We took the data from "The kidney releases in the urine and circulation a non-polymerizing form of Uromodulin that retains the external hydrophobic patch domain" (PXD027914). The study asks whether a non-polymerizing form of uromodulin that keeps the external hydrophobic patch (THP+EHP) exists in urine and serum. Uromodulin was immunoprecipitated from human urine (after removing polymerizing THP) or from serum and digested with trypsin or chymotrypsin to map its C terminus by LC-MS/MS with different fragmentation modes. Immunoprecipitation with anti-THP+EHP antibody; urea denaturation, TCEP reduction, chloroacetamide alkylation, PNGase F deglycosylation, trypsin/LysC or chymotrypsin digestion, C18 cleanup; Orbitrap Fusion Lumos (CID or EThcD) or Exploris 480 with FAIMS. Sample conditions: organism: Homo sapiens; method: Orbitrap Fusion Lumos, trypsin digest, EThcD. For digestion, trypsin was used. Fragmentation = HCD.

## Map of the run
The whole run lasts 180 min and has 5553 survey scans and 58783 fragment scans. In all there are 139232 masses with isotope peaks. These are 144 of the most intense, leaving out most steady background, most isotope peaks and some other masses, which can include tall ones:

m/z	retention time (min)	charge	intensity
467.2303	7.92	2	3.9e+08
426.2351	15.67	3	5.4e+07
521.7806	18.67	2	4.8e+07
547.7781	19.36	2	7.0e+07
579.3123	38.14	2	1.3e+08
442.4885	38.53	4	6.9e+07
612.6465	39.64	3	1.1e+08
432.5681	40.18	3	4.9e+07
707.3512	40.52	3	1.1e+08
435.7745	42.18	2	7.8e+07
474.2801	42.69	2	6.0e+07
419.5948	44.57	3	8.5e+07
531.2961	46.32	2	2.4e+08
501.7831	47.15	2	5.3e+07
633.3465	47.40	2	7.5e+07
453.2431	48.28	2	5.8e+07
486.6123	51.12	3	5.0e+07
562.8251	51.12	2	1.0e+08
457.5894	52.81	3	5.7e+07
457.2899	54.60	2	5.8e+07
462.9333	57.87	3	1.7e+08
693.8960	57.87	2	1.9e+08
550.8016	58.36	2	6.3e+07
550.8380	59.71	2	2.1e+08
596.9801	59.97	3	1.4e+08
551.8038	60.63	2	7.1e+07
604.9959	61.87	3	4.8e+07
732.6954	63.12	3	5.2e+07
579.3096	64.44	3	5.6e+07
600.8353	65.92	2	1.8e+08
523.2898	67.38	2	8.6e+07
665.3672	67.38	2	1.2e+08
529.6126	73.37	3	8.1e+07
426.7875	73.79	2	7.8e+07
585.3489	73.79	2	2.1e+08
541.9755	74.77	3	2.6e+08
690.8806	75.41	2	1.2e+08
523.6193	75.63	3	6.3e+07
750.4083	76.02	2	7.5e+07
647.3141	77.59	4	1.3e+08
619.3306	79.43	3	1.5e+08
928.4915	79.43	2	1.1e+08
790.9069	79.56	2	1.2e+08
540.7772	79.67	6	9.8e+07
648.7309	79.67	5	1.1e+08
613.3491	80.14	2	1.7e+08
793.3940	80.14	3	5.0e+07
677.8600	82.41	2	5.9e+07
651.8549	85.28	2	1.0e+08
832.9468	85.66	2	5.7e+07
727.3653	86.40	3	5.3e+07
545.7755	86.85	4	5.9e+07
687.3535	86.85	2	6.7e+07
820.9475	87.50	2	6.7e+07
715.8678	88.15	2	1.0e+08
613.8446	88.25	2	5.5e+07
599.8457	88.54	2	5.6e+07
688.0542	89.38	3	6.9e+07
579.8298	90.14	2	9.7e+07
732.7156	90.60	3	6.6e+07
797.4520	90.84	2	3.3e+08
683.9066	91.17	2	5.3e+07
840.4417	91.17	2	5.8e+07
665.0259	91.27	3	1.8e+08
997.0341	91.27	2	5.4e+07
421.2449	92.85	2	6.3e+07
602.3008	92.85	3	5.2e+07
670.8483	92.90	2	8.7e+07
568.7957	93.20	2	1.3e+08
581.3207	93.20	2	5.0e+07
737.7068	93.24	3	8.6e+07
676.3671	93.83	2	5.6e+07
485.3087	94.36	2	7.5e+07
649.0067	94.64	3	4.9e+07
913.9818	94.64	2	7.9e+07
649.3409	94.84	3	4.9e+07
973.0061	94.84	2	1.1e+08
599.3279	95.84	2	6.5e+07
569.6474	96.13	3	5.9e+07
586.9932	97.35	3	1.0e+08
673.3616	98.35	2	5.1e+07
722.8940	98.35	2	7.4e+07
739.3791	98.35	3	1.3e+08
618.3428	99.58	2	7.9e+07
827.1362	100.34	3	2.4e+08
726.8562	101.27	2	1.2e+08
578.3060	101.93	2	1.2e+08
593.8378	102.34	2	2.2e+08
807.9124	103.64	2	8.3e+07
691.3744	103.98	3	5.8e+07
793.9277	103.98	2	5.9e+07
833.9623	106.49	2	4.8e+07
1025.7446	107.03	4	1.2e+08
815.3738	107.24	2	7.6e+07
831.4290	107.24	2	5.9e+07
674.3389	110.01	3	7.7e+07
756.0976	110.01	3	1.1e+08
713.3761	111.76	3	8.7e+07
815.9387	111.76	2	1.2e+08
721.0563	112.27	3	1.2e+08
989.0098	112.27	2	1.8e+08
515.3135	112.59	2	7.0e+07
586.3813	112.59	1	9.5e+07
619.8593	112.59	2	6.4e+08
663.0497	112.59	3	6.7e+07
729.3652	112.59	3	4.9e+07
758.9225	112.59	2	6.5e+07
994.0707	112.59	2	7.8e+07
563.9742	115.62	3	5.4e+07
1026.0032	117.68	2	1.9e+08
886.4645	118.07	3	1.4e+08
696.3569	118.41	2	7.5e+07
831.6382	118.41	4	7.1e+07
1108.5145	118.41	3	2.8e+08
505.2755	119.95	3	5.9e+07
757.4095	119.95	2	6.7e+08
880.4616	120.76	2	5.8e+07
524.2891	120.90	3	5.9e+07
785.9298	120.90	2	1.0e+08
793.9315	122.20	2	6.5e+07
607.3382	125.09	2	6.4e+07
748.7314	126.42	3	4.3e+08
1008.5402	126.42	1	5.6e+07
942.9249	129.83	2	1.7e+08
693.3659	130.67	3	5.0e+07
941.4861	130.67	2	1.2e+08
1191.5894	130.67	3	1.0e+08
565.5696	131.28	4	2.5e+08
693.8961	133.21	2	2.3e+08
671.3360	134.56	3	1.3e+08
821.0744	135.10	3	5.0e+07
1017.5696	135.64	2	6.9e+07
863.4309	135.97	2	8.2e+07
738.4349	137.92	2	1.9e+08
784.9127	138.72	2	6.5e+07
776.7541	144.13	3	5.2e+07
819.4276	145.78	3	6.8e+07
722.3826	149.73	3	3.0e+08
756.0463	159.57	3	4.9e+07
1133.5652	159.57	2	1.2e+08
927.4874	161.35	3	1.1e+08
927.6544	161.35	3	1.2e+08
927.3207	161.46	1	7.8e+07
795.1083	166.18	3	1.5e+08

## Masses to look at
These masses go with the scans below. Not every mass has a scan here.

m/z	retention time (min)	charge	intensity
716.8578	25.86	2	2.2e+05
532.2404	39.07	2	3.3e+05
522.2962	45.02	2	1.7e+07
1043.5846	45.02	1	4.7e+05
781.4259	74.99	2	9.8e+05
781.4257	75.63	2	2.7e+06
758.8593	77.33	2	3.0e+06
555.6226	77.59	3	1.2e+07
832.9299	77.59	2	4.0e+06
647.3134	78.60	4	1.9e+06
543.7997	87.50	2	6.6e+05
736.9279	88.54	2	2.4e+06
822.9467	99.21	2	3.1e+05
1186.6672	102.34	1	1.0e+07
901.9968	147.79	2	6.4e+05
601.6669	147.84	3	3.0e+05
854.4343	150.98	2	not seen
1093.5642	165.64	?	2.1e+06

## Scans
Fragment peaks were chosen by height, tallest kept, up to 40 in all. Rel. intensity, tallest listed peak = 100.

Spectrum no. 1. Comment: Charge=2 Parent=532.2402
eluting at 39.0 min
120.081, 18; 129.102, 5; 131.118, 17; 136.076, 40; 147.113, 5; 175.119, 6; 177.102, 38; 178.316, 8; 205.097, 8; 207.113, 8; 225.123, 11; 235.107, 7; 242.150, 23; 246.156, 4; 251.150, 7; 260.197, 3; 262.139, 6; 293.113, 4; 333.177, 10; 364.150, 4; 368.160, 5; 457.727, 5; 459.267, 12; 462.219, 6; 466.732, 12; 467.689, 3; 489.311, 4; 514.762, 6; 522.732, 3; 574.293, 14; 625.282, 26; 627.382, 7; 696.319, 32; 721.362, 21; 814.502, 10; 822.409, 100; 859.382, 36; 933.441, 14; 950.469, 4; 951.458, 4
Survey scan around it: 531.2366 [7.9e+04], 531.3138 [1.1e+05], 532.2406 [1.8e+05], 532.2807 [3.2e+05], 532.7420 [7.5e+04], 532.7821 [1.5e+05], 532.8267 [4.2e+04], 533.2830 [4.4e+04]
Candidates:
1) GFYAYEADK (confidence 99%)
Marked peaks: imm(F) = 120.08, y1-H2O = 129.10, imm(Y) = 136.08, y1 = 147.11, a2 = 177.10, b2 = 205.10, int. YA-CO = 207.11, int. YA = 235.11, y2 = 262.14, int. YE = 293.11, y3 = 333.18, int. AYE = 364.15, b3 = 368.16, y4 = 462.22, y5 = 625.28, y6 = 696.32, y7 = 859.38
Likely co-fragmented peptide: LQTFDNVAR [z=2] - y1 = 175.12, b2 = 242.15, y2 = 246.16, y4 = 459.27, y5 = 574.29, y6 = 721.36, y7 = 822.41, y8 = 950.47

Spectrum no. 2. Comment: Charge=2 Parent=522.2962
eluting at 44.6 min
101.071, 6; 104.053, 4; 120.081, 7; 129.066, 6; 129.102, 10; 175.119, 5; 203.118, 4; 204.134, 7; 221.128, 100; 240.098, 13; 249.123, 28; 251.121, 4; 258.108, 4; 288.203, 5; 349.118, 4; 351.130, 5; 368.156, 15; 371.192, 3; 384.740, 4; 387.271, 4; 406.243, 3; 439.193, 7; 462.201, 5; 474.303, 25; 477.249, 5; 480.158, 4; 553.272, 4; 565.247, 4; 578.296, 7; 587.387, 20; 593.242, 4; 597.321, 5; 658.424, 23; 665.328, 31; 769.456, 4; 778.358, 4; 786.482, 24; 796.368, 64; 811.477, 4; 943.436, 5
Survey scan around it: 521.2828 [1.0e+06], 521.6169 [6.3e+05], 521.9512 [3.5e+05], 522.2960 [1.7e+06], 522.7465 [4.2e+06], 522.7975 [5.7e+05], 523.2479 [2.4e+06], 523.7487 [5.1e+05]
Candidates:
1) EQQALSVLR (confidence 99%)
Marked peaks: imm(Q) = 101.07, y1 = 175.12, b2-H2O = 240.10, b2 = 258.11, y2 = 288.20, b3-H2O = 368.16, y7-H2O 2+ = 384.74, y3 = 387.27, b4-H2O = 439.19, y4 = 474.30, y5 = 587.39, y6 = 658.42, y7-NH3 = 769.46, y7 = 786.48
Likely co-fragmented peptide: TFMSTC[Carbamidomethyl]LKG [z=2] - y2 = 204.13, b2 = 249.12, y4 = 477.25, y5 = 578.30, y6 = 665.33, y7 = 796.37, y8 = 943.44

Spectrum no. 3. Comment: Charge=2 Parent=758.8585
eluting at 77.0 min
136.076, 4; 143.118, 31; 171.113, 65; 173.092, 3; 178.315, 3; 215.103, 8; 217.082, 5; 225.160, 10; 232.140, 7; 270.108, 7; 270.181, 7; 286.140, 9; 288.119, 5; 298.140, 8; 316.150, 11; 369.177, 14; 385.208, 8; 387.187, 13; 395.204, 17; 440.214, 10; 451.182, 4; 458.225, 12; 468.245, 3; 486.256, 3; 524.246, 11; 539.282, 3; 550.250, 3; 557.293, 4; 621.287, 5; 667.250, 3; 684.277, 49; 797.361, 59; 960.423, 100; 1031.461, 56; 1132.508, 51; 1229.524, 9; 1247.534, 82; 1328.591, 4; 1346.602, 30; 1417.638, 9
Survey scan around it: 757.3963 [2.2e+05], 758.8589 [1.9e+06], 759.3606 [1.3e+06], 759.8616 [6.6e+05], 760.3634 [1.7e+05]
Candidates:
1) VAVDTAYLC[Carbamidomethyl]EYRG (confidence 99%)
Marked peaks: imm(Y) = 136.08, a2 = 143.12, b2 = 171.11, int. TA = 173.09, int. VD = 215.10, int. DT = 217.08, y2 = 232.14, int. DTA-H2O = 270.11, b3 = 270.18, int. AVD = 286.14, int. DTA = 288.12, int. VDT-H2O = 298.14, int. VDT = 316.15, b4 = 385.21, int. AVDT = 387.19, y3 = 395.20, int. DTAY = 451.18, b5-H2O = 468.25, b5 = 486.26, y4 = 524.25, b6-H2O = 539.28, b6 = 557.29, y5-NH3 = 667.25, y5 = 684.28, y6 = 797.36, y7 = 960.42, y8 = 1031.46, y9 = 1132.51, y10-H2O = 1229.52, y10 = 1247.53, y11-H2O = 1328.59, y11 = 1346.60, y12 = 1417.64

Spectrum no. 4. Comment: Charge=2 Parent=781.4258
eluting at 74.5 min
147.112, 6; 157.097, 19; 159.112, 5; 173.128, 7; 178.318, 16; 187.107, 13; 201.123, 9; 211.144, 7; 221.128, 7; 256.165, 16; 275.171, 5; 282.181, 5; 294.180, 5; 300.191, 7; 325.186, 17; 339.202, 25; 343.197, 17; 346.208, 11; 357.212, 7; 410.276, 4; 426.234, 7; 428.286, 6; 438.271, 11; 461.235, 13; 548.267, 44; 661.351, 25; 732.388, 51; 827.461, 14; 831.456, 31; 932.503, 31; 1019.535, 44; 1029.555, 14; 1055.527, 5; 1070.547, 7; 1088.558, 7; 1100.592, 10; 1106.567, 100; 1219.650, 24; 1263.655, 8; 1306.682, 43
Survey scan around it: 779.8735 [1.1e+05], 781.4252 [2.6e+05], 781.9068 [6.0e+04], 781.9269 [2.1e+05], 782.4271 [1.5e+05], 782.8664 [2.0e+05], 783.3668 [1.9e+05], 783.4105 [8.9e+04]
Candidates:
1) GVVSLSSTVAISDAQK (confidence 99%)
Marked peaks: y1 = 147.11, b2 = 157.10, int. SL-CO = 173.13, int. SL = 201.12, b3 = 256.17, y2 = 275.17, b4-H2O = 325.19, b4 = 343.20, y3 = 346.21, b5-H2O = 438.27, y4 = 461.24, y5 = 548.27, y6 = 661.35, y7 = 732.39, y8 = 831.46, y9 = 932.50, y10 = 1019.54, y11-H2O = 1088.56, y11 = 1106.57, y12 = 1219.65, y13 = 1306.68
Likely co-fragmented peptide: SVIYATTPEQLAAAK [z=2] - b2 = 187.11, b3 = 300.19, y8 = 827.46, y10 = 1029.56, y11 = 1100.59, y12 = 1263.66

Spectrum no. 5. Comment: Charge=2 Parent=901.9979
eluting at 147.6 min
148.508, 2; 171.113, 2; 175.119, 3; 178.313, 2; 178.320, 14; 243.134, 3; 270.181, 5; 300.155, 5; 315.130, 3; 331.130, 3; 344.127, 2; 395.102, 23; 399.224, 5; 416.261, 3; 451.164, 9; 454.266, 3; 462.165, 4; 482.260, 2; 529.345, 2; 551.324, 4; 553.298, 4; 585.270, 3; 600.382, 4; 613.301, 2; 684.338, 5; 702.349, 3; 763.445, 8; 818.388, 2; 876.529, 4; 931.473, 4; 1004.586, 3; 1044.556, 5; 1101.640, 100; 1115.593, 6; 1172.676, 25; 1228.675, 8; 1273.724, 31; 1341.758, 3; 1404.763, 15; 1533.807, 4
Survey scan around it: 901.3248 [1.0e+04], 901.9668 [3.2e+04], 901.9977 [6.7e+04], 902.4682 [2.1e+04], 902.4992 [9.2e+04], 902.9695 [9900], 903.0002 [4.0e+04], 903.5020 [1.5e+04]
Candidates:
1) VGLEMTAPQIYALLQR (confidence 99%)
Marked peaks: int. GL = 171.11, y1 = 175.12, int. LE = 243.13, b3 = 270.18, int. GLE = 300.16, b4 = 399.22, y3 = 416.26, y4 = 529.35, y9 2+ = 551.32, y5 = 600.38, b6-H2O = 613.30, b7-H2O = 684.34, b7 = 702.35, y6 = 763.45, y7 = 876.53, y8 = 1004.59, y9 = 1101.64, y10 = 1172.68, y11 = 1273.72, y12 = 1404.76, y13 = 1533.81
Likely co-fragmented peptide: DQAM[Oxidation]ILALLEENDLAK [z=2] - b3 = 315.13, b4 = 462.17, y7 = 818.39, y8 = 931.47, y9 = 1044.56, y10 = 1115.59, y11 = 1228.68, y12 = 1341.76

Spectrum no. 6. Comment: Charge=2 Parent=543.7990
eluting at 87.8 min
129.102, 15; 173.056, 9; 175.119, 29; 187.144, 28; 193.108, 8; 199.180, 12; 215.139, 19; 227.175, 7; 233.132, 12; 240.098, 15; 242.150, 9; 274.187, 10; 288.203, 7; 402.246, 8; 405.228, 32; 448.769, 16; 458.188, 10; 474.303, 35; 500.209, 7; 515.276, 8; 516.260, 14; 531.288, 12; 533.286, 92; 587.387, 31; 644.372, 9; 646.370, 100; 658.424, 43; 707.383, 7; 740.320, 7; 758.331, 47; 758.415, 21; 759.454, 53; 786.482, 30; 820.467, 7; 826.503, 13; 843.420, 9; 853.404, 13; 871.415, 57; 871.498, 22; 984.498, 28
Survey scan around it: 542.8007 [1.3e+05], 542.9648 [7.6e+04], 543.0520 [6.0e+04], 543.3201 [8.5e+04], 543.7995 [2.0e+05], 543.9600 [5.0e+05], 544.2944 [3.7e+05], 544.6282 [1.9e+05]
Compared with scan 2, the neutral mass is about 43.01 Da heavier. The peaks in common include scan 2's y1, y2, y4, y5, y6 and y7.
Candidates:
1) [Carbamyl]-EQQALSVLR (confidence 90%)
Marked peaks: b1 = 173.06, y1 = 175.12, y2 = 288.20, y8-H2O 2+ = 448.77, y4 = 474.30, b4 = 500.21, y5 = 587.39, y6 = 658.42, y7 = 786.48

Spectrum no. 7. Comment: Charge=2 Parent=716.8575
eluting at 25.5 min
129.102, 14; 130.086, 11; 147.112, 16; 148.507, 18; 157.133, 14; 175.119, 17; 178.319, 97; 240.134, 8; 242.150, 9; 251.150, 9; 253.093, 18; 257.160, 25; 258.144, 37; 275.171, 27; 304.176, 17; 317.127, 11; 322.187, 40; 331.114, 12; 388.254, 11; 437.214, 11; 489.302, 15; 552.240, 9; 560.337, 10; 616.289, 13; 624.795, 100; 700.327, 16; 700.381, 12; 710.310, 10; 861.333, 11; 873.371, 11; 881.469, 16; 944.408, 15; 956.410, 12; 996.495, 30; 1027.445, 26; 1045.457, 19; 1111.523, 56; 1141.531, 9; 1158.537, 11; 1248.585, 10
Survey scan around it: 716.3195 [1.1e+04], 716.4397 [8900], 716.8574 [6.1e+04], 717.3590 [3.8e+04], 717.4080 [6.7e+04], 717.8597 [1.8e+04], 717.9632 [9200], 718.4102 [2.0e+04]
Candidates:
1) ALHDDGTYATIQK (confidence 50%)
2) ALHDDGTYATLQK (confidence 50%)
I/L variants: identical fragment masses.
Marked peaks, taking the likeliest candidate: y1-H2O = 129.10, y1-NH3 = 130.09, y1 = 147.11, a2 = 157.13, int. IQ = 242.15, int. LH = 251.15, int. HD = 253.09, y2-H2O = 257.16, y2-NH3 = 258.14, y2 = 275.17, b3-H2O = 304.18, b3 = 322.19, y3 = 388.25, b4 = 437.21, y4 = 489.30, b5 = 552.24, y5 = 560.34, y11 2+ = 624.80, b7 = 710.31, b8 = 873.37, y8 = 881.47, b9 = 944.41, y9 = 996.50, b10-H2O = 1027.45, b10 = 1045.46, y10 = 1111.52, b11 = 1158.54, y11 = 1248.59

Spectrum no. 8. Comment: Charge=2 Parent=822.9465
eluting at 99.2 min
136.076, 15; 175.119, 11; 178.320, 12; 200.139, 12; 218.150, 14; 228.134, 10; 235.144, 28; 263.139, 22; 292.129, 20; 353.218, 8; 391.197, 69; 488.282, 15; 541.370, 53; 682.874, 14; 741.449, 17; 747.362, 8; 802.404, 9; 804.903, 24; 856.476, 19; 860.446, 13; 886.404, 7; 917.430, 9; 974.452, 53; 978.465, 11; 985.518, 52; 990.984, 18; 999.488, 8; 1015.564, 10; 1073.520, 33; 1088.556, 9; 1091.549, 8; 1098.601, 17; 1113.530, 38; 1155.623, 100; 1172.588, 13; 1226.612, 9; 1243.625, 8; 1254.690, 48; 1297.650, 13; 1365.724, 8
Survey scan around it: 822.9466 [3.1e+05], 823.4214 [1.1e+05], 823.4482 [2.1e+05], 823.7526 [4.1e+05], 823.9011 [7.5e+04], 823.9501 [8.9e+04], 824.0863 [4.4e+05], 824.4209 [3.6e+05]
Candidates:
1) VYQVGIEDAEPLIAK (confidence 99%)
Marked peaks: imm(Y) = 136.08, y2-H2O = 200.14, y2 = 218.15, int. QV = 228.13, a2 = 235.14, b2 = 263.14, int. YQ = 292.13, b3 = 391.20, y5 = 541.37, y13-H2O 2+ = 682.87, y7 = 741.45, y8 = 856.48, y9 = 985.52, y10 = 1098.60, y11 = 1155.62, y12 = 1254.69, y13-NH3 = 1365.72
Likely co-fragmented peptide: YLNGHSDVIGGIAVVGDNAELAER [z=3] - y1 = 175.12, y4 = 488.28, y7 = 802.40, b8 = 886.40, y8 = 917.43, y9 = 974.45, b9 = 999.49, y10 = 1073.52, b11 = 1113.53, y11 = 1172.59, b12 = 1226.61, y12 = 1243.63, b13 = 1297.65

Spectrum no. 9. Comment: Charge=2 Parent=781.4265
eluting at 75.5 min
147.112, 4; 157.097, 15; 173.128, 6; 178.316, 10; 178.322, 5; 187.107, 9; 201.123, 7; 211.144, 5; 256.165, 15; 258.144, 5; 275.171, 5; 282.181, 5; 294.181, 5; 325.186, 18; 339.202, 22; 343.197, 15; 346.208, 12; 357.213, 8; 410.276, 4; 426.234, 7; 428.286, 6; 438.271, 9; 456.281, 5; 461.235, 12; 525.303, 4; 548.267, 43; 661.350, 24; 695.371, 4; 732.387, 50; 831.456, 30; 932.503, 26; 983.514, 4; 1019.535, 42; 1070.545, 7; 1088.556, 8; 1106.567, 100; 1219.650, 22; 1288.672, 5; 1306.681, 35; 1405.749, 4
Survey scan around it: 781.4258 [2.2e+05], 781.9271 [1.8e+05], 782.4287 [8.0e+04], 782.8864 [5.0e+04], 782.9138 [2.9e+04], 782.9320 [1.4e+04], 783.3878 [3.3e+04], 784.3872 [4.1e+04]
Same precursor as scan 4. The peaks in common include that scan's y6, y7, y8, y9, y10, y11, y12 and y13.
Candidates:
1) GVVSLSSTVAISDAQK (confidence 99%)
Marked peaks: y1 = 147.11, b2 = 157.10, int. SL-CO = 173.13, int. VS = 187.11, int. SL = 201.12, b3 = 256.17, y2-NH3 = 258.14, y2 = 275.17, b4-H2O = 325.19, b4 = 343.20, y3 = 346.21, a5 = 428.29, b5-H2O = 438.27, b5 = 456.28, y4 = 461.24, b6-H2O = 525.30, y5 = 548.27, y6 = 661.35, y7 = 732.39, y8 = 831.46, y9 = 932.50, y10 = 1019.54, y11-H2O = 1088.56, y11 = 1106.57, y12 = 1219.65, y13-H2O = 1288.67, y13 = 1306.68, y14 = 1405.75

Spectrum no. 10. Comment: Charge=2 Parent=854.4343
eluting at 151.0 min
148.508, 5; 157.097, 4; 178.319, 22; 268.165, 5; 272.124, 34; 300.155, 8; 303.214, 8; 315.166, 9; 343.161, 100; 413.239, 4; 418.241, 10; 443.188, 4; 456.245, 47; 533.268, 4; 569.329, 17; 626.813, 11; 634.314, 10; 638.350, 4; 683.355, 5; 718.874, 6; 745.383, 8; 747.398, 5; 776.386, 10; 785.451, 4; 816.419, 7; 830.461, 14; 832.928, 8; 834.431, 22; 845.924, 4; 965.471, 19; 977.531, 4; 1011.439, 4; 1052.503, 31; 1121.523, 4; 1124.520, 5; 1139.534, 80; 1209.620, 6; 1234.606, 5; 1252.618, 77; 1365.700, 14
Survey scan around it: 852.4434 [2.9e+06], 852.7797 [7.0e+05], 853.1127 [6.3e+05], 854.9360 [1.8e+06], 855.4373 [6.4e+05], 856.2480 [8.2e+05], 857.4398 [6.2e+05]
Candidates:
1) [Carbamyl]-IDAILSSMSITDDRK (confidence 90%)
Marked peaks: b1 = 157.10, b2 = 272.12, int. DAI = 300.16, y2 = 303.21, a3 = 315.17, b3 = 343.16, int. DAIL = 413.24, y3 = 418.24, b4 = 456.25, y4 = 533.27, b5 = 569.33, y11 2+ = 626.81, y5 = 634.31, b6-H2O = 638.35, y12 2+ = 683.36, y13 2+ = 718.87, y6 = 747.40, y14 2+ = 776.39, y7-H2O = 816.42, y7 = 834.43, p-NH3 2+ = 845.92, y8 = 965.47, y9 = 1052.50, y10-H2O = 1121.52, y10 = 1139.53, y11-H2O = 1234.61, y11 = 1252.62, y12 = 1365.70

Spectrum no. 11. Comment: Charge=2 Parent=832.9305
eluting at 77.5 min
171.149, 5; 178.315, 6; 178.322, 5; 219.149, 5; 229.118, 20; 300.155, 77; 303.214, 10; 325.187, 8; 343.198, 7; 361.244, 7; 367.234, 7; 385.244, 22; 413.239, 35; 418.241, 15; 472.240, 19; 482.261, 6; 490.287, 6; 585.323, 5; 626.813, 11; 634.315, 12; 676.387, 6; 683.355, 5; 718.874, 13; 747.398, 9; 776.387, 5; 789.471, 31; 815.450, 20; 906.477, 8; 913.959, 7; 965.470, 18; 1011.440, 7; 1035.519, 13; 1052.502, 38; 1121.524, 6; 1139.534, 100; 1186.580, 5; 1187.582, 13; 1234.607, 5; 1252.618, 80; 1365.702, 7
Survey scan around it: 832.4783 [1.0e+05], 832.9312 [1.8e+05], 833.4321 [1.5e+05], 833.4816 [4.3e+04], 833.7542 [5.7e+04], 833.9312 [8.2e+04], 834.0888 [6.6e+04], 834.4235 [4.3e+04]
Compared with scan 10, this peptide measures about 43.01 Da lighter. The peaks in common include scan 10's y9, y10, y11, y11 2+, y12, y12 2+, y13 2+ and y14 2+. Shifted by that mass: that scan's b2 to 229.12, b3 to 300.16, b4 to 413.24.
Candidates:
1) IDAILSSMSITDDRK (confidence 99%)
Marked peaks: b2 = 229.12, b3 = 300.16, y2 = 303.21, a4 = 385.24, b4 = 413.24, y3 = 418.24, y11 2+ = 626.81, y5 = 634.32, y12 2+ = 683.36, y13 2+ = 718.87, y6 = 747.40, y14 2+ = 776.39, y8 = 965.47, y9 = 1052.50, y10-H2O = 1121.52, y10 = 1139.53, y11-H2O = 1234.61, y11 = 1252.62, y12 = 1365.70

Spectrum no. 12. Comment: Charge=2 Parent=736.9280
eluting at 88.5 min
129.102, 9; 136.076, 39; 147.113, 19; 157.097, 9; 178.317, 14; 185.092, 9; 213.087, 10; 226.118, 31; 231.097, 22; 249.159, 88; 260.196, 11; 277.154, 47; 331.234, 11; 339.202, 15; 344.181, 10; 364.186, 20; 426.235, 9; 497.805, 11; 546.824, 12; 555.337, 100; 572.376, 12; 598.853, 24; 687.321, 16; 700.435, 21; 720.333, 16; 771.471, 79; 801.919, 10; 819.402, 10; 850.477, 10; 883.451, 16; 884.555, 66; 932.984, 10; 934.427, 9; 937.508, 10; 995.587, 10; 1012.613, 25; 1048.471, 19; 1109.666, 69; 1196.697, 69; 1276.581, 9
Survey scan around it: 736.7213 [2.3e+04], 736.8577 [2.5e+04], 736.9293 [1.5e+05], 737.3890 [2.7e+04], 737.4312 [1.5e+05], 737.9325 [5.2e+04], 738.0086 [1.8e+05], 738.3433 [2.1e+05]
Candidates:
1) YISPQIAQQLAIK (confidence 75%)
2) YISPQIAQQLALK (confidence 25%)
I/L variants: identical fragment masses.
Marked peaks, taking the likeliest candidate: y1-H2O = 129.10, imm(Y) = 136.08, y1 = 147.11, int. SP-CO = 157.10, int. SP = 185.09, int. PQ = 226.12, a2 = 249.16, y2 = 260.20, b2 = 277.15, y3 = 331.23, int. PQI = 339.20, b3 = 364.19, int. ISPQ = 426.24, y10-NH3 2+ = 546.82, y10 2+ = 555.34, y5 = 572.38, y11 2+ = 598.85, y6 = 700.44, y7 = 771.47, y8 = 884.56, y9-NH3 = 995.59, y9 = 1012.61, y10 = 1109.67, y11 = 1196.70
Likely co-fragmented peptide: VPDINDVGLMEDR [z=2] - y6 = 720.33, y7 = 819.40, y8 = 934.43, y9 = 1048.47, y11 = 1276.58

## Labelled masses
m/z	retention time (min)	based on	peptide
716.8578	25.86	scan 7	ALHDDGTYATIQK (I or L uncertain)
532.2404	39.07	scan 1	GFYAYEADK
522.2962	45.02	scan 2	EQQALSVLR
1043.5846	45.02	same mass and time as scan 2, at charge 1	EQQALSVLR
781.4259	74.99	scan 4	GVVSLSSTVAISDAQK
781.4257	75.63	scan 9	GVVSLSSTVAISDAQK
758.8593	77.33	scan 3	VAVDTAYLC[Carbamidomethyl]EYRG
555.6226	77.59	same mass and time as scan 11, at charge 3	IDAILSSMSITDDRK
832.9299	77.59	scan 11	IDAILSSMSITDDRK
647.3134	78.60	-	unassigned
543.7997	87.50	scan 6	[Carbamyl]-EQQALSVLR
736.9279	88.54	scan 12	YISPQIAQQLAIK (I or L uncertain)
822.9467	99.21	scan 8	VYQVGIEDAEPLIAK
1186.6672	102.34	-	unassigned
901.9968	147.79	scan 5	VGLEMTAPQIYALLQR
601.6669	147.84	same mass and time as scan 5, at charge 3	VGLEMTAPQIYALLQR
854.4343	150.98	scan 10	[Carbamyl]-IDAILSSMSITDDRK
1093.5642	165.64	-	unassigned